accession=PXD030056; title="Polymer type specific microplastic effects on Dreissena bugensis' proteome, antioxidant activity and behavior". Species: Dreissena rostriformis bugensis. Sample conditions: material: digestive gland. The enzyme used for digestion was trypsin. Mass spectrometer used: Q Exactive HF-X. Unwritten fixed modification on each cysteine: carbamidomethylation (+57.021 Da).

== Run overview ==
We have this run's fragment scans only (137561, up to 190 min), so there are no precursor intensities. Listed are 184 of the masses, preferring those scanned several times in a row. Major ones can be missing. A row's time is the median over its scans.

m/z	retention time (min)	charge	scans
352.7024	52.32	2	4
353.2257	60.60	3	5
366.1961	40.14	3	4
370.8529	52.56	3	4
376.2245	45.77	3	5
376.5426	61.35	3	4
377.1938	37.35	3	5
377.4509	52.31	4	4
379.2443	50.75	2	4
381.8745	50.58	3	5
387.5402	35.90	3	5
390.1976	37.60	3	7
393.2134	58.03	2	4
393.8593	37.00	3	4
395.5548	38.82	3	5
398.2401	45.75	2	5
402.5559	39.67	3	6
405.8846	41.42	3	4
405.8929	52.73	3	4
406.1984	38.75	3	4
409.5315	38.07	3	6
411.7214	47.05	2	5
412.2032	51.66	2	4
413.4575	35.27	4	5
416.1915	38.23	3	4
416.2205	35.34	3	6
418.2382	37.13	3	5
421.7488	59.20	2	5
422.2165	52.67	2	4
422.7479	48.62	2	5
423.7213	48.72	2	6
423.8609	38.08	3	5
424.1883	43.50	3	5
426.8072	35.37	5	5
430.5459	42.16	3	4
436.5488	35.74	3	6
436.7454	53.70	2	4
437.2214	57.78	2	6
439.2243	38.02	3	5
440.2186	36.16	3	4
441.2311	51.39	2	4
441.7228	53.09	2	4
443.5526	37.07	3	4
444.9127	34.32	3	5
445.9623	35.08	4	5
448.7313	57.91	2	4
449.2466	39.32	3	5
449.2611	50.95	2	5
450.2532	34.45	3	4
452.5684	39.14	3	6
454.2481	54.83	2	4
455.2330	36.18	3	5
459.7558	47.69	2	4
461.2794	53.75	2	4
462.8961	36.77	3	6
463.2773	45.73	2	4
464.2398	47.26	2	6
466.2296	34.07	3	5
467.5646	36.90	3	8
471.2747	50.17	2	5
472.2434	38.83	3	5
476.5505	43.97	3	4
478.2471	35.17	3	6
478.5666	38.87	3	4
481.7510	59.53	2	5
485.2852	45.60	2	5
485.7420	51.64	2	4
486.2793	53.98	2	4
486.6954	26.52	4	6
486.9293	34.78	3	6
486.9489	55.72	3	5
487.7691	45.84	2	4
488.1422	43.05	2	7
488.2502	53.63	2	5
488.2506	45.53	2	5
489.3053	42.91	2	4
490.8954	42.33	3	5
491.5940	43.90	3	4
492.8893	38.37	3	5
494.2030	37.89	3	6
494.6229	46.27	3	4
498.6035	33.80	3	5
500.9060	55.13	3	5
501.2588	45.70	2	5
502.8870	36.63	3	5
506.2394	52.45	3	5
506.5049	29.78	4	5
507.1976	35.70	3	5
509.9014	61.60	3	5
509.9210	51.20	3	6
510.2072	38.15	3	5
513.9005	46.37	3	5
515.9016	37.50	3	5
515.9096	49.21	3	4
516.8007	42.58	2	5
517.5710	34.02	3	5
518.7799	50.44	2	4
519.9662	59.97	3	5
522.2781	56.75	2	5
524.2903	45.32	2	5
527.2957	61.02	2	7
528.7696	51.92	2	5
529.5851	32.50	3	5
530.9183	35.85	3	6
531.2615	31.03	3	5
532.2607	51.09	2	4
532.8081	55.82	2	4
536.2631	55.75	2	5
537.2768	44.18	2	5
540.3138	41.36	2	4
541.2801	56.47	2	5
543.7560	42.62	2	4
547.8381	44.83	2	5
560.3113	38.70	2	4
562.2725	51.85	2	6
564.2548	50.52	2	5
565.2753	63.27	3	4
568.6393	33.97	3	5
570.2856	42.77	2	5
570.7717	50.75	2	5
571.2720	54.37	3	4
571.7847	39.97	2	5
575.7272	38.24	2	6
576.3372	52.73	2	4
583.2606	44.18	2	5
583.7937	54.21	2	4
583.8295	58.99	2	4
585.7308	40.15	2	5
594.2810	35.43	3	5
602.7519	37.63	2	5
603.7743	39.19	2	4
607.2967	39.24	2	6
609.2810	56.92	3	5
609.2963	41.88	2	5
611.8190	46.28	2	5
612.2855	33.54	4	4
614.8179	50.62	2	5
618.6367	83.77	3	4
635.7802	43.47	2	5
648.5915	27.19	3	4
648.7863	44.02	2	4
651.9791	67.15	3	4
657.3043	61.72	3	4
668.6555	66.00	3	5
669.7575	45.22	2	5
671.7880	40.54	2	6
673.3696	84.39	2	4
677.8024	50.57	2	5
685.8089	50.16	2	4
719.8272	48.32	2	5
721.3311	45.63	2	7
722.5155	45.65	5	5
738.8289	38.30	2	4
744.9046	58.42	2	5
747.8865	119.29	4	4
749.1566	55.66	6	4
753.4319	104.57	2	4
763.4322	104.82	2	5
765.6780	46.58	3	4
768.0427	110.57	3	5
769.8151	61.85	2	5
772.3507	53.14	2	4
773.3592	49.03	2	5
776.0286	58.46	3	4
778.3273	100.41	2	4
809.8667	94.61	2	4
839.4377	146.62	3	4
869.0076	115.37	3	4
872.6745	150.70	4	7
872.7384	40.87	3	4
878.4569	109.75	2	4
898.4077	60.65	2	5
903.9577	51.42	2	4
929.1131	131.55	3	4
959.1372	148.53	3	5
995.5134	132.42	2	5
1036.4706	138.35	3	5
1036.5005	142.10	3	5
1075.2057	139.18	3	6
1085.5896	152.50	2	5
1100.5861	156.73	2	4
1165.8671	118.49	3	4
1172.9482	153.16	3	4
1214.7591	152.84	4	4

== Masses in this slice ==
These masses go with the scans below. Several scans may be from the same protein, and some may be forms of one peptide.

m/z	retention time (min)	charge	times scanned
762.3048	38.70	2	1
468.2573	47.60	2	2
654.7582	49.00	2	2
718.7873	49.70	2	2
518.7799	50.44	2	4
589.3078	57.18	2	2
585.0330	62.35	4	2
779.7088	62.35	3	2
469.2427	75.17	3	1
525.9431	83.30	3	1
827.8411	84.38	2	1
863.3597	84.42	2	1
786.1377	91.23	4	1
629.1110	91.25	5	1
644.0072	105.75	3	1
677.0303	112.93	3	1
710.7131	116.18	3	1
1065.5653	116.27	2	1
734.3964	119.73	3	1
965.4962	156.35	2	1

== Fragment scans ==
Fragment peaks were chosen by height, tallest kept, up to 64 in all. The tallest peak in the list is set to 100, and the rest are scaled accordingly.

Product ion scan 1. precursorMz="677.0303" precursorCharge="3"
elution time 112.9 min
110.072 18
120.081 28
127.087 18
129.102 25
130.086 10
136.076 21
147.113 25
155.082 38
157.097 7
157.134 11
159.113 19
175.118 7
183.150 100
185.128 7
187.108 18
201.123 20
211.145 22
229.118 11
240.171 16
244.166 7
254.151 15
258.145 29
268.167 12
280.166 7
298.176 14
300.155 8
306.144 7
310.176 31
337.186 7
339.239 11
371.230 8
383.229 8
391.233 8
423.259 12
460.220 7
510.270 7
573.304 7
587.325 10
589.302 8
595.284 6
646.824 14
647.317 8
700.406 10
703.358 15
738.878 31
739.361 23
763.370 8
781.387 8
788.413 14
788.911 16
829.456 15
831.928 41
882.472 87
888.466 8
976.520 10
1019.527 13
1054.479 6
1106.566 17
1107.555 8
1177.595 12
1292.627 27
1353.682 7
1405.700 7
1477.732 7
Candidate: VGPISVAIDASHPSFQLYK - 99%
Protein: Peptidase C1A papain C-terminal domain-containing protein (DPMN_033259, A0A9D4M5E5, Dreissena polymorpha)
Fragment matches: internal PI-CO at 183.150 | y7 at 882.472 | y15^2 at 831.928 | internal GP at 155.082 | y2 at 310.176 | y13^2 at 738.878 | internal SVA at 258.145 | imm(F) at 120.081 | y11 at 1292.627 | y1 at 147.113 | a2 at 129.102 | internal PI at 211.145 | imm(Y) at 136.076 | internal IS at 201.123 | internal SV-CO at 159.113 | internal SV at 187.108 | imm(H) at 110.072 | internal GP-CO at 127.087 | y9 at 1106.566 | y14^2 M+1 at 788.911 | y12^2 at 703.358 | b3 at 254.151 | y14^2 at 788.413 | internal PIS at 298.176 | y11^2 at 646.824 | y8 at 1019.527 | y10 at 1177.595 | internal GPI at 268.167 | y3 at 423.259 | internal ID at 229.118 | internal AI-CO at 157.134 | y1-NH3 at 130.086 | internal AID at 300.155 | y16^2 at 888.466 | y10^2 at 589.302 | internal ISVA at 371.230 | internal PSFQL at 573.304 | y12 at 1405.700 | internal PSFQ at 460.220 | internal AI at 185.128 | internal PIS-H2O at 280.166 | y8^2 at 510.270 | b2 at 157.097

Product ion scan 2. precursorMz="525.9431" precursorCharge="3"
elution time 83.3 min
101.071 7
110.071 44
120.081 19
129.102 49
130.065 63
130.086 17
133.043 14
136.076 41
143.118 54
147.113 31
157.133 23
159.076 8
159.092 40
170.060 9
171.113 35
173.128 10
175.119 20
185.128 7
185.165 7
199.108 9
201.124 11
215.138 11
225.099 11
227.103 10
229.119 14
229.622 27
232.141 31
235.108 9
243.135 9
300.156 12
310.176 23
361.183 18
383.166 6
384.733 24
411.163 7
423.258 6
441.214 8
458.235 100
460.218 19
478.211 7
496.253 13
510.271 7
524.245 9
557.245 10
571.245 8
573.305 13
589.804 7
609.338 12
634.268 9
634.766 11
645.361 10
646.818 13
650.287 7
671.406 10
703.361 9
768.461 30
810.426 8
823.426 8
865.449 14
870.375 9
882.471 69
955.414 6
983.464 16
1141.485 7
Relative to scan 1, the neutral mass is about 453.26 Da lighter. The peaks in common include scan 1's y1, y2, y3, y7, y8^2, y11^2 and y12^2.
Candidate: VAIDASHPSFQLYK - 99%
Protein: Peptidase C1A papain C-terminal domain-containing protein (DPMN_033259, A0A9D4M5E5, Dreissena polymorpha)
Fragment matches: y7 at 882.471 | a2 at 143.118 | y1-H2O at 129.102 | imm(H) at 110.071 | imm(Y) at 136.076 | b2 at 171.113 | y1 at 147.113 | y2 at 310.176 | internal PSFQ at 460.218 | imm(F) at 120.081 | y1-NH3 at 130.086 | y7-NH3 at 865.449 | y11^2 at 646.818 | internal PSFQL at 573.305 | internal AID at 300.156 | y12^2 at 703.361 | internal DASH at 411.163 | y8^2 at 510.271 | imm(Q) at 101.071 | y3 at 423.258

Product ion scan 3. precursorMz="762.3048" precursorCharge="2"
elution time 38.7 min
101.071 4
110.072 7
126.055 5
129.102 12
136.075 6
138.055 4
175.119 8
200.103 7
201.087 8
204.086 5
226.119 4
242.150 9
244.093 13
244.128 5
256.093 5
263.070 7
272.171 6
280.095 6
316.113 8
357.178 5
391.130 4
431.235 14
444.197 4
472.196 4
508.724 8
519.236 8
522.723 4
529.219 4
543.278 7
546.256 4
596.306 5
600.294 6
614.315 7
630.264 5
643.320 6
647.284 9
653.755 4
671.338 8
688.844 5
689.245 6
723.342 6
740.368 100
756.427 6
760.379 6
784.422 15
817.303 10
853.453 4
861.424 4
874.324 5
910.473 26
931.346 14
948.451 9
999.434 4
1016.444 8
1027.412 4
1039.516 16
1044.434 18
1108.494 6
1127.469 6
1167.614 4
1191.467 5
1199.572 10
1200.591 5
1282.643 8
Candidate: YGNHGCQGGLM(+15.99)DQA - 99%
Protein: Peptidase C1A papain C-terminal domain-containing protein (DPMN_033259, A0A9D4M5E5, Dreissena polymorpha)
Fragment matches: b10 at 1044.434 | b9 at 931.346 | b7 at 817.303 | a10 at 1016.444 | y3-NH3 at 316.113 | y2-NH3 at 201.087 | imm(H) at 110.072 | y2-H2O at 200.103 | imm(Y) at 136.075 | b11-CH4SO at 1127.469 | b6 at 689.245 | b8 at 874.324 | b11 at 1191.467 | b5 at 529.219 | b10-NH3 at 1027.412 | b4 at 472.196 | b12^2 at 653.755 | b10^2 at 522.723 | a4 at 444.197 | imm(Q) at 101.071

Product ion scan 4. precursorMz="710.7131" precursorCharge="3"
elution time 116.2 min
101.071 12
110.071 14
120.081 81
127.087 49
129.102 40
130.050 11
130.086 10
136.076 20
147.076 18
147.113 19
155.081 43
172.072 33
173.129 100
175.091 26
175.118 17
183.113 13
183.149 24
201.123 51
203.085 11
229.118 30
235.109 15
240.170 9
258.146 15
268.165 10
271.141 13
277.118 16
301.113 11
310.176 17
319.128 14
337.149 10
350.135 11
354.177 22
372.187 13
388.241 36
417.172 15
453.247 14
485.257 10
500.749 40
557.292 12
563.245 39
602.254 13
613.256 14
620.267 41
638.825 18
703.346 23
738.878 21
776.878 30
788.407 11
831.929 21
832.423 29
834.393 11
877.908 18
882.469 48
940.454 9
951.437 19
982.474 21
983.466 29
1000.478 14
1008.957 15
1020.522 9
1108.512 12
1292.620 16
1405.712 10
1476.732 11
Compared with scan 1, the neutral mass is about 101.05 Da heavier. Shared peaks include scan 1's y1, y2, y7, y11, y12, y13^2, y14^2 and y15^2. Shifted by that mass: scan 1's b2 to 258.146 (b3 here).
Candidate: TVGPISVAIDASHPSFQLYK - 99%
Protein: Peptidase C1A papain C-terminal domain-containing protein (DPMN_033259, A0A9D4M5E5, Dreissena polymorpha)
Fragment matches: a2 at 173.129 | imm(F) at 120.081 | b2 at 201.123 | y7 at 882.469 | y1-H2O at 129.102 | y15^2 M+1 at 832.423 | y13^2 at 738.878 | y15^2 at 831.929 | imm(Y) at 136.076 | y1 at 147.113 | y2-NH3^2 at 147.076 | y2 at 310.176 | y11 at 1292.620 | b3 at 258.146 | imm(H) at 110.071 | b2-H2O at 183.113 | imm(Q) at 101.071 | y13 at 1476.732 | y14^2 at 788.407 | y12 at 1405.712 | y1-NH3 at 130.086 | internal GPI at 268.165

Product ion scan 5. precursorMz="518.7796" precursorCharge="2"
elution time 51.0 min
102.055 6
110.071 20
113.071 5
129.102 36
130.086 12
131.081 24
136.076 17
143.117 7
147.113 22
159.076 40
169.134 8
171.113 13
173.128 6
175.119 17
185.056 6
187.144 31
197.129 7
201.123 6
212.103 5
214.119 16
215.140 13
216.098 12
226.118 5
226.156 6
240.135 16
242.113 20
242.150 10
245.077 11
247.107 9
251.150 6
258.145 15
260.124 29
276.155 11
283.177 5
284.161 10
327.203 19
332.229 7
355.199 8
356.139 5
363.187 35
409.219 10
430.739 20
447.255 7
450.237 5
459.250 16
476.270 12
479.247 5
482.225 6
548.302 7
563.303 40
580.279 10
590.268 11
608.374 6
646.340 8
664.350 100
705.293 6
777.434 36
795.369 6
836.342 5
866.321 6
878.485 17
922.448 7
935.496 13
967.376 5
Candidate: TGTLTSLSEK - 99%
Protein: Peptidase C1A papain C-terminal domain-containing protein (DPMN_033259, A0A9D4M5E5, Dreissena polymorpha)
Fragment matches: y6 at 664.350 | b2 at 159.076 | y5 at 563.303 | y1-H2O at 129.102 | y7 at 777.434 | y3 at 363.187 | internal TL-CO at 187.144 | b3 at 260.124 | a2 at 131.081 | y1 at 147.113 | y8-H2O^2 at 430.739 | b3-H2O at 242.113 | y8 at 878.485 | y4-NH3 at 459.250 | y2-H2O at 258.145 | internal TL at 215.140 | y9 at 935.496 | y1-NH3 at 130.086 | y4 at 476.270 | y2 at 276.155 | y6-H2O at 646.340 | b4-H2O at 355.199 | internal TL-H2O at 197.129 | internal SL at 201.123 | internal SL-CO at 173.128 | imm(E) at 102.055

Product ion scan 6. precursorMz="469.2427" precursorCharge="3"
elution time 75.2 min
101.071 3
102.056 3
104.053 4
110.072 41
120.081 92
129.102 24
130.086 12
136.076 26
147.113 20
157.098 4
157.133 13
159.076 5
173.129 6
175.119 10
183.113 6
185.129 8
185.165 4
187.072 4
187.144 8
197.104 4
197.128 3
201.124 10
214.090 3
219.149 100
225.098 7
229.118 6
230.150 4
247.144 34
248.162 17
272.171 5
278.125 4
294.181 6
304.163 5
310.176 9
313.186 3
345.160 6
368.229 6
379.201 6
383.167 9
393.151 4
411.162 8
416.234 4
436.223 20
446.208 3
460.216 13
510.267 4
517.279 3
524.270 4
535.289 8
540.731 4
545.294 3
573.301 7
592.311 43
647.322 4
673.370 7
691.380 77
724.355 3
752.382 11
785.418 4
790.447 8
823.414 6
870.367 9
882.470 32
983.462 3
Compared with scan 2, this peptide measures about 170.10 Da lighter. The peaks in common include that scan's y1, y2, y7 and y8^2.
Candidate: IDASHPSFQLYK - 90%
Protein: Peptidase C1A papain C-terminal domain-containing protein (DPMN_033259, A0A9D4M5E5, Dreissena polymorpha)
Fragment matches: imm(F) at 120.081 | imm(H) at 110.072 | y7 at 882.470 | imm(Y) at 136.076 | y1-H2O at 129.102 | y1 at 147.113 | internal PSFQ at 460.216 | y1-NH3 at 130.086 | a2 at 201.124 | y2 at 310.176 | internal DASH at 411.162 | internal PSFQL at 573.301 | b2 at 229.118 | y8^2 at 510.267 | y6 at 785.418 | b9 at 983.462 | imm(Q) at 101.071

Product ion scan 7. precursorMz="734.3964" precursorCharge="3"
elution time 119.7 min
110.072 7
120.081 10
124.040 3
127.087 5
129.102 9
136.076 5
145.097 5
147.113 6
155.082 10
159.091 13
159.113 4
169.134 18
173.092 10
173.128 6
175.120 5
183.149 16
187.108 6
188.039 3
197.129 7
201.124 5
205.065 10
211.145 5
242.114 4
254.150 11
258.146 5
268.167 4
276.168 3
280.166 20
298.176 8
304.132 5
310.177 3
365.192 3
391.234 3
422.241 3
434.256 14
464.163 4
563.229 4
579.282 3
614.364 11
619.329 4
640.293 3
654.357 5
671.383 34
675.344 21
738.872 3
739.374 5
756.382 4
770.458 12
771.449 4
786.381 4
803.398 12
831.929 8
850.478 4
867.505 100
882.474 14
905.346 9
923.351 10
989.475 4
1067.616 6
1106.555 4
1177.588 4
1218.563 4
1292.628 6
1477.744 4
Compared with scan 4, this peptide measures about 71.05 Da heavier. Shared peaks include scan 4's y1, y2, y7, y11, y13^2 and y15^2.
Candidate: ATVGPISVAIDASHPSFQLYK - 90%
Protein: Peptidase C1A papain C-terminal domain-containing protein (DPMN_033259, A0A9D4M5E5, Dreissena polymorpha)
Fragment matches: y7 at 882.474 | b3-H2O at 254.150 | b2-H2O at 155.082 | b2 at 173.092 | imm(F) at 120.081 | y1-H2O at 129.102 | y15^2 at 831.929 | imm(H) at 110.072 | y1 at 147.113 | y11 at 1292.628 | a2 at 145.097 | imm(Y) at 136.076 | y13^2 M+1 at 739.374 | y9 at 1106.555 | y2 at 310.177 | y13^2 at 738.872

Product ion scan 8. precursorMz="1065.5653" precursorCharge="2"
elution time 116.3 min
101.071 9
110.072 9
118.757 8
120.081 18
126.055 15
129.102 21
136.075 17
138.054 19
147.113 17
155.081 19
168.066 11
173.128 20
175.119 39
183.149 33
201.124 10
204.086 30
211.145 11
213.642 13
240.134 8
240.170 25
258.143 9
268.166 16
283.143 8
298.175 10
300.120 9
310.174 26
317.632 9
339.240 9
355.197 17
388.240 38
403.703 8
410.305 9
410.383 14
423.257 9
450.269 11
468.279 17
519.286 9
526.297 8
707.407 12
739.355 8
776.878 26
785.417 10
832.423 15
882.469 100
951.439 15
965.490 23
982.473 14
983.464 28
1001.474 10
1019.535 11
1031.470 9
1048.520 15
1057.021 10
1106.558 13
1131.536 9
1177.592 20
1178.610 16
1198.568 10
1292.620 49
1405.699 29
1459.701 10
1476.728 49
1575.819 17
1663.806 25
Same neutral mass as scan 4, in a different charge state and at about the same time. Shared peaks include that scan's b2, b3, y1, y2, y7, y11, y12 and y13.
Candidate: TVGPISVAIDASHPSFQLYK - 99%
Protein: Peptidase C1A papain C-terminal domain-containing protein (DPMN_033259, A0A9D4M5E5, Dreissena polymorpha)
Fragment matches: y7 at 882.469 | y11 at 1292.620 | y13 at 1476.728 | internal PI-CO at 183.149 | y12 at 1405.699 | y2 at 310.174 | y18^2 at 965.490 | y1-H2O at 129.102 | y10 at 1177.592 | a2 at 173.128 | internal GP at 155.081 | imm(F) at 120.081 | imm(Y) at 136.075 | b4 at 355.197 | y14 at 1575.819 | y1 at 147.113 | b5 at 468.279 | internal GPI at 268.166 | y9 at 1106.558 | b8-H2O at 707.407 | internal PI at 211.145 | y8 at 1019.535 | b5-H2O at 450.269 | internal PIS at 298.175 | b2 at 201.124 | y13-NH3 at 1459.701 | y6 at 785.417 | b3 at 258.143 | imm(Q) at 101.071 | imm(H) at 110.072 | y3 at 423.257 | b3-H2O at 240.134

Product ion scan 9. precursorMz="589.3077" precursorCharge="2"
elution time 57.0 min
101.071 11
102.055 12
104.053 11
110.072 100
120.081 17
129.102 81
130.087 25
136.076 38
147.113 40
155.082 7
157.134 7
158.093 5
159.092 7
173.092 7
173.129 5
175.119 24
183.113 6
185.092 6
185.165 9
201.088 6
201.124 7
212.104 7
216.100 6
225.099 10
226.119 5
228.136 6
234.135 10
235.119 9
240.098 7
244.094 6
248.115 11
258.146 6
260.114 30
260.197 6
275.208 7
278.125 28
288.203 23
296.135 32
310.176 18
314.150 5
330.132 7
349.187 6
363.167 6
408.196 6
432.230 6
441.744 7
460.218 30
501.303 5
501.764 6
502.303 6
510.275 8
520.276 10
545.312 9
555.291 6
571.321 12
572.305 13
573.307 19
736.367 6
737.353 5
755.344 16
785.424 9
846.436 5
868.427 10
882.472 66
Relative to scan 6, this peptide measures about 228.11 Da lighter. The peaks in common include that scan's y1, y2, y6, y7 and y8^2. Shifted by that mass: scan 6's b9 to 755.344 (b7 here).
Candidate: ASHPSFQLYK - 90%
Protein: Peptidase C1A papain C-terminal domain-containing protein (DPMN_033259, A0A9D4M5E5, Dreissena polymorpha)
Fragment matches: imm(H) at 110.072 | y1-H2O at 129.102 | y7 at 882.472 | y1 at 147.113 | imm(Y) at 136.076 | b3 at 296.135 | internal PSFQ at 460.218 | b3-H2O at 278.125 | y1-NH3 at 130.087 | internal PSFQL at 573.307 | y2 at 310.176 | imm(F) at 120.081 | b7 at 755.344 | imm(Q) at 101.071 | b8 at 868.427 | internal SH at 225.099 | y6 at 785.424 | internal HP at 235.119 | y8^2 at 510.275 | y7^2 at 441.744 | internal PSFQLY at 736.367 | y8-NH3^2 at 501.764 | internal PS at 185.092 | internal SFQ at 363.167 | b6^2 at 314.150

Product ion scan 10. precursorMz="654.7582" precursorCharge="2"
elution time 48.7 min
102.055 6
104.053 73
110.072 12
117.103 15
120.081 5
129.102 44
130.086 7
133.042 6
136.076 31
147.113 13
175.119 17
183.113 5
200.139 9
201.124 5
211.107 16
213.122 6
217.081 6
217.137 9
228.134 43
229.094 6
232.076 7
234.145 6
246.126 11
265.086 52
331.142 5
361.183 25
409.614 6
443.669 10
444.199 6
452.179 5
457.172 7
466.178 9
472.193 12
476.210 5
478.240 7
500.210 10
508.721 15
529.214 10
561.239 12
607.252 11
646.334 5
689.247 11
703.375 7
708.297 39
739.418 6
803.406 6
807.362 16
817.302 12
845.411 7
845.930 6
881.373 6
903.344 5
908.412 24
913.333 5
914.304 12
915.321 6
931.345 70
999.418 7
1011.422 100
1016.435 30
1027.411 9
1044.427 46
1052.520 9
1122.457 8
Compared with scan 3, this peptide measures about 215.09 Da lighter. The peaks in common include that scan's b4, b5, b6, b7, b9 and b10.
Candidate: YGNHGCQGGLMD - 99%
Protein: Peptidase C1A papain C-terminal domain-containing protein (DPMN_033259, A0A9D4M5E5, Dreissena polymorpha)
Fragment matches: imm(M) at 104.053 | b9 at 931.345 | y2 at 265.086 | b10 at 1044.427 | internal GGL at 228.134 | imm(Y) at 136.076 | a10 at 1016.435 | b7 at 817.302 | b4 at 472.193 | imm(H) at 110.072 | b6 at 689.247 | b5 at 529.214 | b10-NH3 at 1027.411 | b9^2 at 466.178 | b9-H2O^2 at 457.172 | a4 at 444.199 | imm(C(cam)) at 133.042 | a9 at 903.344 | b9-H2O at 913.333

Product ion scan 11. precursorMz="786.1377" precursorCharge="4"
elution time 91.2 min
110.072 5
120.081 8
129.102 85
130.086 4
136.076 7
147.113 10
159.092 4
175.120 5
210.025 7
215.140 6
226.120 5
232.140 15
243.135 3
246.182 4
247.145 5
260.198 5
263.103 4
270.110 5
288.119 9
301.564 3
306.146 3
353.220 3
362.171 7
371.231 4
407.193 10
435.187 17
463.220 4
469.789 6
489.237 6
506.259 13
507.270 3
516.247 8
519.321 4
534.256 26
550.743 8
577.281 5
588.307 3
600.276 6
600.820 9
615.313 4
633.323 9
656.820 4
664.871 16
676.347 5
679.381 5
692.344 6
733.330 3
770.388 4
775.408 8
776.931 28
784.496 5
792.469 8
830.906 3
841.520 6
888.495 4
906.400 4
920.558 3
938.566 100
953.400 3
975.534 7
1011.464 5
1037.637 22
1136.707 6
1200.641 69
Candidate: unidentified

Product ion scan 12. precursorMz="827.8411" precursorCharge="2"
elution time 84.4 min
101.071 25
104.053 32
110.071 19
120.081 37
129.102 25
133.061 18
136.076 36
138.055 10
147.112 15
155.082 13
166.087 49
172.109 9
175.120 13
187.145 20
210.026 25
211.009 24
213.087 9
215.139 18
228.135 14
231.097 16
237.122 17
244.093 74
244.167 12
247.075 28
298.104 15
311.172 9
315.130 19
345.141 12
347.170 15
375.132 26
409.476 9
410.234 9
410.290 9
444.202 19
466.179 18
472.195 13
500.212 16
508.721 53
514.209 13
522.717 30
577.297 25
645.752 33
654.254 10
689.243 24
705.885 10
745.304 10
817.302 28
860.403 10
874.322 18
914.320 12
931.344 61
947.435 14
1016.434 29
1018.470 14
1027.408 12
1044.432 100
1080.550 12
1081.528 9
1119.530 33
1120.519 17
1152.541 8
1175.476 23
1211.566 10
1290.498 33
Relative to scan 10, the neutral mass is about 346.17 Da heavier. The peaks in common include scan 10's b4, b6, b7, b9, b9^2 and b10.
Candidate: YGNHGCQGGLMDQAF - 99%
Protein: Peptidase C1A papain C-terminal domain-containing protein (DPMN_033259, A0A9D4M5E5, Dreissena polymorpha)
Fragment matches: b10 at 1044.432 | internal DQ at 244.093 | b9 at 931.344 | y1 at 166.087 | imm(F) at 120.081 | imm(Y) at 136.076 | b12^2 at 645.752 | b12 at 1290.498 | imm(M) at 104.053 | b10^2 at 522.717 | a10 at 1016.434 | b7 at 817.302 | internal MD at 247.075 | internal MDQ at 375.132 | imm(Q) at 101.071 | b6 at 689.243 | b11 at 1175.476 | imm(H) at 110.071 | a4 at 444.202 | internal DQA at 315.130 | b8 at 874.322 | b9^2 at 466.179 | y2 at 237.122 | y3-H2O at 347.170 | internal GGL at 228.135 | b4 at 472.195 | b10-NH3^2 at 514.209 | b10-NH3 at 1027.408 | b9-NH3 at 914.320 | b14^2 at 745.304

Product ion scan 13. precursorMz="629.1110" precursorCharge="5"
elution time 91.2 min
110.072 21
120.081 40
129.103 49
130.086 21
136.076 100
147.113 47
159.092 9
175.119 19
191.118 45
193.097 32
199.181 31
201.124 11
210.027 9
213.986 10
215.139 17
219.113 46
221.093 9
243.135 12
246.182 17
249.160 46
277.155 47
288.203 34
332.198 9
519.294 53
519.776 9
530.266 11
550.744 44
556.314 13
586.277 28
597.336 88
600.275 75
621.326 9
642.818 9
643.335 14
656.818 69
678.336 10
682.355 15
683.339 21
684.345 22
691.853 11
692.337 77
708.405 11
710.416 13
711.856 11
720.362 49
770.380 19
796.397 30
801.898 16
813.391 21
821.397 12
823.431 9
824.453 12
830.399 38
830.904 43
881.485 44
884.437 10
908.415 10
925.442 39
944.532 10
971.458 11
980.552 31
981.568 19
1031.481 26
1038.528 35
Candidate: no reliable match

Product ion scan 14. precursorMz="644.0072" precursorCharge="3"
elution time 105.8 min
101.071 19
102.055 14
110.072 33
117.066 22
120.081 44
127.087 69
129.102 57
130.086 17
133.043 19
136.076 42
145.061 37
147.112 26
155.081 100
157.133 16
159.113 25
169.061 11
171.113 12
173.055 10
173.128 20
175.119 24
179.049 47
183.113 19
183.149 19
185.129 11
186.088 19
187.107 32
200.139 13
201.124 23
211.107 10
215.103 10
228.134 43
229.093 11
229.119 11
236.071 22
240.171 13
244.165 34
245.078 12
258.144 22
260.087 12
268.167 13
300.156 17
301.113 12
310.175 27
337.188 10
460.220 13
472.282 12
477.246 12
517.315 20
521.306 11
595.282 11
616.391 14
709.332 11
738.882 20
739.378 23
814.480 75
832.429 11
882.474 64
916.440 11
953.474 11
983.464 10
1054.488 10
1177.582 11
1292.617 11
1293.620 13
Relative to scan 1, this peptide measures about 99.07 Da lighter. The peaks in common include scan 1's y1, y2, y7, y10, y11 and y13^2. Shifted by that mass: scan 1's b3 to 155.081 (b2 here).
Candidate: GPISVAIDASHPSFQLYK - 90%
Protein: Peptidase C1A papain C-terminal domain-containing protein (DPMN_033259, A0A9D4M5E5, Dreissena polymorpha)
Fragment matches: b2 at 155.081 | a2 at 127.087 | y7 at 882.474 | y1-H2O at 129.102 | imm(F) at 120.081 | imm(Y) at 136.076 | imm(H) at 110.072 | y2 at 310.175 | y1 at 147.112 | y13^2 M+1 at 739.378 | internal SVA at 258.144 | y13^2 at 738.882 | imm(Q) at 101.071 | internal AID at 300.156 | y1-NH3 at 130.086 | internal PSFQ at 460.220 | b3 at 268.167 | a3 at 240.171 | y11 M+1 at 1293.620 | y11 at 1292.617 | y10 at 1177.582 | b4-H2O at 337.188

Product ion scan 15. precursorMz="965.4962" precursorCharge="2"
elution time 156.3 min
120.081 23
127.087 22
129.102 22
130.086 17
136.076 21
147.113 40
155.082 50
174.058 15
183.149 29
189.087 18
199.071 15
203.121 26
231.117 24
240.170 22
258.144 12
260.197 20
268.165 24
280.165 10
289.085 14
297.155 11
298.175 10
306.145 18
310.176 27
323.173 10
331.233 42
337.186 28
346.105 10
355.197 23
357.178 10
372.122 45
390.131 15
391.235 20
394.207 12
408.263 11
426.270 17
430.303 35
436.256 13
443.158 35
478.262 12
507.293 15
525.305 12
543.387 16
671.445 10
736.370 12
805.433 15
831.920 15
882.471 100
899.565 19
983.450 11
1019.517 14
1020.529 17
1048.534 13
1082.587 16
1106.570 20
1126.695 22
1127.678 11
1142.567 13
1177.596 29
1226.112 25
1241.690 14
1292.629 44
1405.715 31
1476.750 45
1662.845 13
The same neutral mass as scan 14, at another charge, but 51 min later. Shared peaks include scan 14's b2, b3, y1, y2, y7, y10 and y11.
Candidate: GPISVAIDASHPSFQLYK - 90%
Protein: Peptidase C1A papain C-terminal domain-containing protein (DPMN_033259, A0A9D4M5E5, Dreissena polymorpha)
Fragment matches: y7 at 882.471 | b2 at 155.082 | y13 at 1476.750 | y11 at 1292.629 | y1 at 147.113 | y12 at 1405.715 | y10 at 1177.596 | b4-H2O at 337.186 | y2 at 310.176 | b3 at 268.165 | b4 at 355.197 | imm(F) at 120.081 | a2 at 127.087 | a3 at 240.170 | y1-H2O at 129.102 | imm(Y) at 136.076 | y9 at 1106.570 | y1-NH3 at 130.086 | y8 M+1 at 1020.529 | y15^2 at 831.920 | b6-H2O at 507.293 | y8 at 1019.517 | b11 at 1048.534 | y15 at 1662.845 | b5-H2O at 436.256 | b6 at 525.305 | internal SVA at 258.144 | internal PSFQLY at 736.370 | internal PIS at 298.175 | internal PIS-H2O at 280.165

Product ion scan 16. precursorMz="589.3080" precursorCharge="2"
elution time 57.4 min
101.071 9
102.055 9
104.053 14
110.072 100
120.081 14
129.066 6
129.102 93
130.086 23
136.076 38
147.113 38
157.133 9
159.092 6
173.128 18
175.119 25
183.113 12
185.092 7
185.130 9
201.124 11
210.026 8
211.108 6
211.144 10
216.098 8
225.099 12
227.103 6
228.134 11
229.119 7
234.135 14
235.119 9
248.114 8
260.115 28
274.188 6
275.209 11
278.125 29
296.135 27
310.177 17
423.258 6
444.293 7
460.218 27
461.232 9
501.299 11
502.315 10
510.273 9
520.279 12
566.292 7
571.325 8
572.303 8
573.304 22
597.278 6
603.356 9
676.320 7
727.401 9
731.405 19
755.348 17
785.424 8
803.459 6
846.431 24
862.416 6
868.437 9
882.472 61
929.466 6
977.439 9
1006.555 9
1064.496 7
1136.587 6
Same precursor as scan 9 and at about the same time. Shared peaks include that scan's b3, b7, b8, y1, y2, y6, y7 and y8^2.
Candidate: ASHPSFQLYK - 90%
Protein: Peptidase C1A papain C-terminal domain-containing protein (DPMN_033259, A0A9D4M5E5, Dreissena polymorpha)
Fragment matches: imm(H) at 110.072 | y1-H2O at 129.102 | y7 at 882.472 | imm(Y) at 136.076 | y1 at 147.113 | b3-H2O at 278.125 | b3 at 296.135 | internal PSFQ at 460.218 | y1-NH3 at 130.086 | internal PSFQL at 573.304 | b7 at 755.348 | y2 at 310.177 | imm(F) at 120.081 | imm(Q) at 101.071 | b8 at 868.437 | y8^2 at 510.273 | y6 at 785.424 | y3 at 423.258

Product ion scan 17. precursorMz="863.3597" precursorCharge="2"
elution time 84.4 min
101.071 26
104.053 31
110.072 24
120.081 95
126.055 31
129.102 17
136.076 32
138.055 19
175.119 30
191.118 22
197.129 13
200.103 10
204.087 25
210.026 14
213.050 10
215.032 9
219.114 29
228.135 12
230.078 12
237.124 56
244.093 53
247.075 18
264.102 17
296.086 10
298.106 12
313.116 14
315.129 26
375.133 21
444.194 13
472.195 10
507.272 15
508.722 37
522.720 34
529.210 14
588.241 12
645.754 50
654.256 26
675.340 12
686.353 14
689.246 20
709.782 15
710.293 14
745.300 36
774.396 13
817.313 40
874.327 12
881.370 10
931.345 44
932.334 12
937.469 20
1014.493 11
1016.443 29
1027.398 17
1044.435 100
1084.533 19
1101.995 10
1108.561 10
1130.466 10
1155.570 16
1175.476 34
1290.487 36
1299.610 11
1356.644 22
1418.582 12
Against scan 12, this peptide measures about 71.04 Da heavier. The peaks in common include that scan's b8, b9, b10, b10^2, b11, b12, b12^2 and b14^2. Shifted by that mass: that scan's y1 to 237.124 (y2 here).
Candidate: YGNHGCQGGLMDQAFA - 99%
Protein: Peptidase C1A papain C-terminal domain-containing protein (DPMN_033259, A0A9D4M5E5, Dreissena polymorpha)
Fragment matches: b10 at 1044.435 | imm(F) at 120.081 | y2 at 237.124 | internal DQ at 244.093 | b12^2 at 645.754 | b9 at 931.345 | b7 at 817.313 | b14^2 at 745.300 | b12 at 1290.487 | b11 at 1175.476 | b10^2 at 522.720 | imm(Y) at 136.076 | imm(M) at 104.053 | y2-H2O at 219.114 | a10 at 1016.443 | imm(Q) at 101.071 | internal DQA at 315.129 | imm(H) at 110.072 | internal MDQ at 375.133 | b6 at 689.246 | internal MD at 247.075 | b10-NH3 at 1027.398 | b13^2 at 709.782 | b5 at 529.210 | b8 at 874.327 | b11^2 at 588.241 | internal GGL at 228.135 | internal QA at 200.103 | b4 at 472.195

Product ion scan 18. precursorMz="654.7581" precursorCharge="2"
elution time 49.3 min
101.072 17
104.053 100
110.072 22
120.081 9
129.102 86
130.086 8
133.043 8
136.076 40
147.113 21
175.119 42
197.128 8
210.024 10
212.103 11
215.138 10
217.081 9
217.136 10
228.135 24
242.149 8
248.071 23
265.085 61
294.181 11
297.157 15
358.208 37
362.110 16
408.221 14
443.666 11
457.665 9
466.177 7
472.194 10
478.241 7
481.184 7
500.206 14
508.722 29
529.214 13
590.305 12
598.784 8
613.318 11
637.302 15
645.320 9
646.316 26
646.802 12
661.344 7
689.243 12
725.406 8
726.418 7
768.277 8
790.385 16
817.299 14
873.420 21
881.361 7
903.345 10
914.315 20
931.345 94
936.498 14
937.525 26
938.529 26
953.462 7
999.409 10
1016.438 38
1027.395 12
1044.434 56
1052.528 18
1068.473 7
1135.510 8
Same precursor as scan 10. Shared peaks include scan 10's b4, b5, b6, b7, b9, b9^2, b10 and y2.
Candidate: YGNHGCQGGLMD - 99%
Protein: Peptidase C1A papain C-terminal domain-containing protein (DPMN_033259, A0A9D4M5E5, Dreissena polymorpha)
Fragment matches: imm(M) at 104.053 | b9 at 931.345 | y2 at 265.085 | b10 at 1044.434 | imm(Y) at 136.076 | a10 at 1016.438 | internal GGL at 228.135 | imm(H) at 110.072 | b9-NH3 at 914.315 | imm(Q) at 101.072 | b7 at 817.299 | b5 at 529.214 | b10-NH3 at 1027.395 | b6 at 689.243 | b4 at 472.194 | a9 at 903.345 | b9-NH3^2 at 457.665 | imm(C(cam)) at 133.043 | b9^2 at 466.177

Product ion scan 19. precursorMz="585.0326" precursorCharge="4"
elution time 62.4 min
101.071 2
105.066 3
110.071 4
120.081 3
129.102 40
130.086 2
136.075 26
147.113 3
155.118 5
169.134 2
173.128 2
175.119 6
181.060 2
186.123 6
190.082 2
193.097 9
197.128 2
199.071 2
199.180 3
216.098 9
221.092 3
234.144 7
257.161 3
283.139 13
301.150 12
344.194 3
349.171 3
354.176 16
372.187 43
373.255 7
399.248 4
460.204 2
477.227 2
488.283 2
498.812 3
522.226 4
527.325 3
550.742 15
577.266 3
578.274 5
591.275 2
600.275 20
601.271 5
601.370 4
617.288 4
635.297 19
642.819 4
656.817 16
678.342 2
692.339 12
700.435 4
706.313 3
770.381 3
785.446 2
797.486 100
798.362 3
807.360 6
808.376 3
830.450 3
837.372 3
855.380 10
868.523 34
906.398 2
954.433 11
Candidate: unknown

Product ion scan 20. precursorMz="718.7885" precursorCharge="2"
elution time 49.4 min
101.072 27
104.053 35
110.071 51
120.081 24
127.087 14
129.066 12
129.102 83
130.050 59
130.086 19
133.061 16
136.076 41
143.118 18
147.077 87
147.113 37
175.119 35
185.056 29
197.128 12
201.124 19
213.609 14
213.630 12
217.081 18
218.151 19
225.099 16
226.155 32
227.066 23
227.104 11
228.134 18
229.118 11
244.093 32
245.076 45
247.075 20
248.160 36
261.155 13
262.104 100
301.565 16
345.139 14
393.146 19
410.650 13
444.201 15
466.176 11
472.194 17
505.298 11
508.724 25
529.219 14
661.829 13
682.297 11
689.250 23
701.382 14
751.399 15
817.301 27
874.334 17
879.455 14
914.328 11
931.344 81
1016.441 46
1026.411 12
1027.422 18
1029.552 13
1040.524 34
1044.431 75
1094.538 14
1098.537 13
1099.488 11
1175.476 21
Against scan 10, the neutral mass is about 128.06 Da heavier. The peaks in common include scan 10's b4, b5, b6, b7, b9, b9^2 and b10. Shifted by that mass: that scan's y2 to 393.146 (y3 here).
Candidate: YGNHGCQGGLMDQ - 99%
Protein: Peptidase C1A papain C-terminal domain-containing protein (DPMN_033259, A0A9D4M5E5, Dreissena polymorpha)
Fragment matches: y2 at 262.104 | y1 at 147.077 | b9 at 931.344 | b10 at 1044.431 | y1-NH3 at 130.050 | imm(H) at 110.071 | a10 at 1016.441 | y2-NH3 at 245.076 | imm(Y) at 136.076 | imm(M) at 104.053 | y2-H2O at 244.093 | imm(Q) at 101.072 | b7 at 817.301 | b6 at 689.250 | b11 at 1175.476 | internal MD at 247.075 | y3 at 393.146 | b10-NH3 at 1027.422 | internal GGL at 228.134 | b4 at 472.194 | b8 at 874.334 | a4 at 444.201 | b5 at 529.219 | b10-H2O at 1026.411 | y1-H2O at 129.066 | b9-NH3 at 914.328 | b9^2 at 466.176

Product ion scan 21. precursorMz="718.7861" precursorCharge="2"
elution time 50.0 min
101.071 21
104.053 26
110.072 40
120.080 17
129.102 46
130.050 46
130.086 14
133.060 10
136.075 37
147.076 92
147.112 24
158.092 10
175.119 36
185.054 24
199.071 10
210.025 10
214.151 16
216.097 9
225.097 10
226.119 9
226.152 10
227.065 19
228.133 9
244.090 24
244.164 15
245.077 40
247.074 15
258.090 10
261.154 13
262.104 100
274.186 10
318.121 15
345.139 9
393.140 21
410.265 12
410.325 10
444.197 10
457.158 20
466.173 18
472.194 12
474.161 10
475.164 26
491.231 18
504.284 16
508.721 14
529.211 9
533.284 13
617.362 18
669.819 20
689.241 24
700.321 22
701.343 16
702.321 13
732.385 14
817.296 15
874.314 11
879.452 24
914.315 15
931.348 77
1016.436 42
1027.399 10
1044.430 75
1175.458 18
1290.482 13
Same precursor as scan 20. Recurring here: that scan's b8, b9, b9^2, b10, b11, y1, y2 and y3.
Candidate: YGNHGCQGGLMDQ - 99%
Protein: Peptidase C1A papain C-terminal domain-containing protein (DPMN_033259, A0A9D4M5E5, Dreissena polymorpha)
Fragment matches: y2 at 262.104 | y1 at 147.076 | b9 at 931.348 | b10 at 1044.430 | y1-NH3 at 130.050 | imm(H) at 110.072 | y2-NH3 at 245.077 | imm(Y) at 136.075 | imm(M) at 104.053 | y2-H2O at 244.090 | b6 at 689.241 | y3 at 393.140 | imm(Q) at 101.071 | b11 at 1175.458 | b9^2 at 466.173 | b9-NH3 at 914.315 | internal MD at 247.074 | b7 at 817.296 | b12 at 1290.482 | b4 at 472.194 | b8 at 874.314 | a4 at 444.197 | b10-NH3 at 1027.399 | internal GGL at 228.133 | b5 at 529.211

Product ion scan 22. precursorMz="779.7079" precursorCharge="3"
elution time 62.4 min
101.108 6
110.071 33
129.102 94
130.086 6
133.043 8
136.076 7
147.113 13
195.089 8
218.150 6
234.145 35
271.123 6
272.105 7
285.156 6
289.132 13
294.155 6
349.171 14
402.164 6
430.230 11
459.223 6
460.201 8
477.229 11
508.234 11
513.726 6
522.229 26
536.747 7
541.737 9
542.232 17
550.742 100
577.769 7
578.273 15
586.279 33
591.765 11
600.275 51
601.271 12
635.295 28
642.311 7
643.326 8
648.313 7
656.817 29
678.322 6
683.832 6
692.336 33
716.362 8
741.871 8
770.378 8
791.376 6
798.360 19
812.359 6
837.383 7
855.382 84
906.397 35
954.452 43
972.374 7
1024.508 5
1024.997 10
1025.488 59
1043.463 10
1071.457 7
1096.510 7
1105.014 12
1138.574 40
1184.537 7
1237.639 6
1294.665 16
Candidate: unassigned

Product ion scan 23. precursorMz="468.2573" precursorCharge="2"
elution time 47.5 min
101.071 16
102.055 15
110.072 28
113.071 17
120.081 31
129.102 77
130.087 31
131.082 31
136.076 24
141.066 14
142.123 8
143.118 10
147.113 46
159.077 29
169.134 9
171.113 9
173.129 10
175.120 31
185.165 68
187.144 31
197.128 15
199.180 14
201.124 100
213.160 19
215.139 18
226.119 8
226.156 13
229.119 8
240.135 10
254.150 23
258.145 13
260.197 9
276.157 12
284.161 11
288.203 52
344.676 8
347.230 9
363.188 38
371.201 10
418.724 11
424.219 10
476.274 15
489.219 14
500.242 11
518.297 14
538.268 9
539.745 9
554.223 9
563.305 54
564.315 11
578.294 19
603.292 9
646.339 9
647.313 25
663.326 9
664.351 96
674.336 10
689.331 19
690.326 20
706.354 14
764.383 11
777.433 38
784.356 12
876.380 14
Compared with scan 5, this peptide measures about 101.04 Da lighter. Shared peaks include scan 5's y1, y2, y3, y4, y5, y6 and y7. Moved by the same mass: that scan's b3 to 159.077 (b2 here).
Candidate: GTLTSLSEK - 99%
Protein: Peptidase C1A papain C-terminal domain-containing protein (DPMN_033259, A0A9D4M5E5, Dreissena polymorpha)
Fragment matches: y6 at 664.351 | y1-H2O at 129.102 | y5 at 563.305 | y1 at 147.113 | y3 at 363.188 | y7 at 777.433 | a2 at 131.082 | y1-NH3 at 130.087 | b2 at 159.077 | b3-H2O at 254.150 | y4 at 476.274 | imm(E) at 102.055 | b2-H2O at 141.066 | y2-H2O at 258.145 | y2 at 276.157 | y6-H2O at 646.339

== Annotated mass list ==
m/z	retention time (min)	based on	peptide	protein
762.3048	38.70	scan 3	YGNHGCQGGLM(+15.99)DQA	Peptidase C1A papain C-terminal domain-containing protein (A0A9D4M5E5)
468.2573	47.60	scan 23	GTLTSLSEK	Peptidase C1A papain C-terminal domain-containing protein (A0A9D4M5E5)
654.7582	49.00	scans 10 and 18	YGNHGCQGGLMD	Peptidase C1A papain C-terminal domain-containing protein (A0A9D4M5E5)
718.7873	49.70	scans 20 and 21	YGNHGCQGGLMDQ	Peptidase C1A papain C-terminal domain-containing protein (A0A9D4M5E5)
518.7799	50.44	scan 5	TGTLTSLSEK	Peptidase C1A papain C-terminal domain-containing protein (A0A9D4M5E5)
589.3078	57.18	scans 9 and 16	ASHPSFQLYK	Peptidase C1A papain C-terminal domain-containing protein (A0A9D4M5E5)
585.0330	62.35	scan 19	unlabelled	-
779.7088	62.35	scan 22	unlabelled	-
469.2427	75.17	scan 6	IDASHPSFQLYK	Peptidase C1A papain C-terminal domain-containing protein (A0A9D4M5E5)
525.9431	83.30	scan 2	VAIDASHPSFQLYK	Peptidase C1A papain C-terminal domain-containing protein (A0A9D4M5E5)
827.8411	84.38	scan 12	YGNHGCQGGLMDQAF	Peptidase C1A papain C-terminal domain-containing protein (A0A9D4M5E5)
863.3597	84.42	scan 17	YGNHGCQGGLMDQAFA	Peptidase C1A papain C-terminal domain-containing protein (A0A9D4M5E5)
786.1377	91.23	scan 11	unlabelled	-
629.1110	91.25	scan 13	unlabelled	-
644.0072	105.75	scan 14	GPISVAIDASHPSFQLYK	Peptidase C1A papain C-terminal domain-containing protein (A0A9D4M5E5)
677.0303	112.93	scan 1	VGPISVAIDASHPSFQLYK	Peptidase C1A papain C-terminal domain-containing protein (A0A9D4M5E5)
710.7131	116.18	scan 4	TVGPISVAIDASHPSFQLYK	Peptidase C1A papain C-terminal domain-containing protein (A0A9D4M5E5)
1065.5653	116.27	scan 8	TVGPISVAIDASHPSFQLYK	Peptidase C1A papain C-terminal domain-containing protein (A0A9D4M5E5)
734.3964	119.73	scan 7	ATVGPISVAIDASHPSFQLYK	Peptidase C1A papain C-terminal domain-containing protein (A0A9D4M5E5)
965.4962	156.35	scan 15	GPISVAIDASHPSFQLYK	Peptidase C1A papain C-terminal domain-containing protein (A0A9D4M5E5)

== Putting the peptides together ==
- Scans 1, 2, 3, 4, 5, 6, 7, 8, 9, 10, 12, 14, 15, 16, 17, 18, 20, 21 and 23: 14 peptides of Peptidase C1A papain C-terminal domain-containing protein (DPMN_033259, A0A9D4M5E5, Dreissena polymorpha). These scans cover residues 27-36, 45-60 and 113-133 of its 202 residues.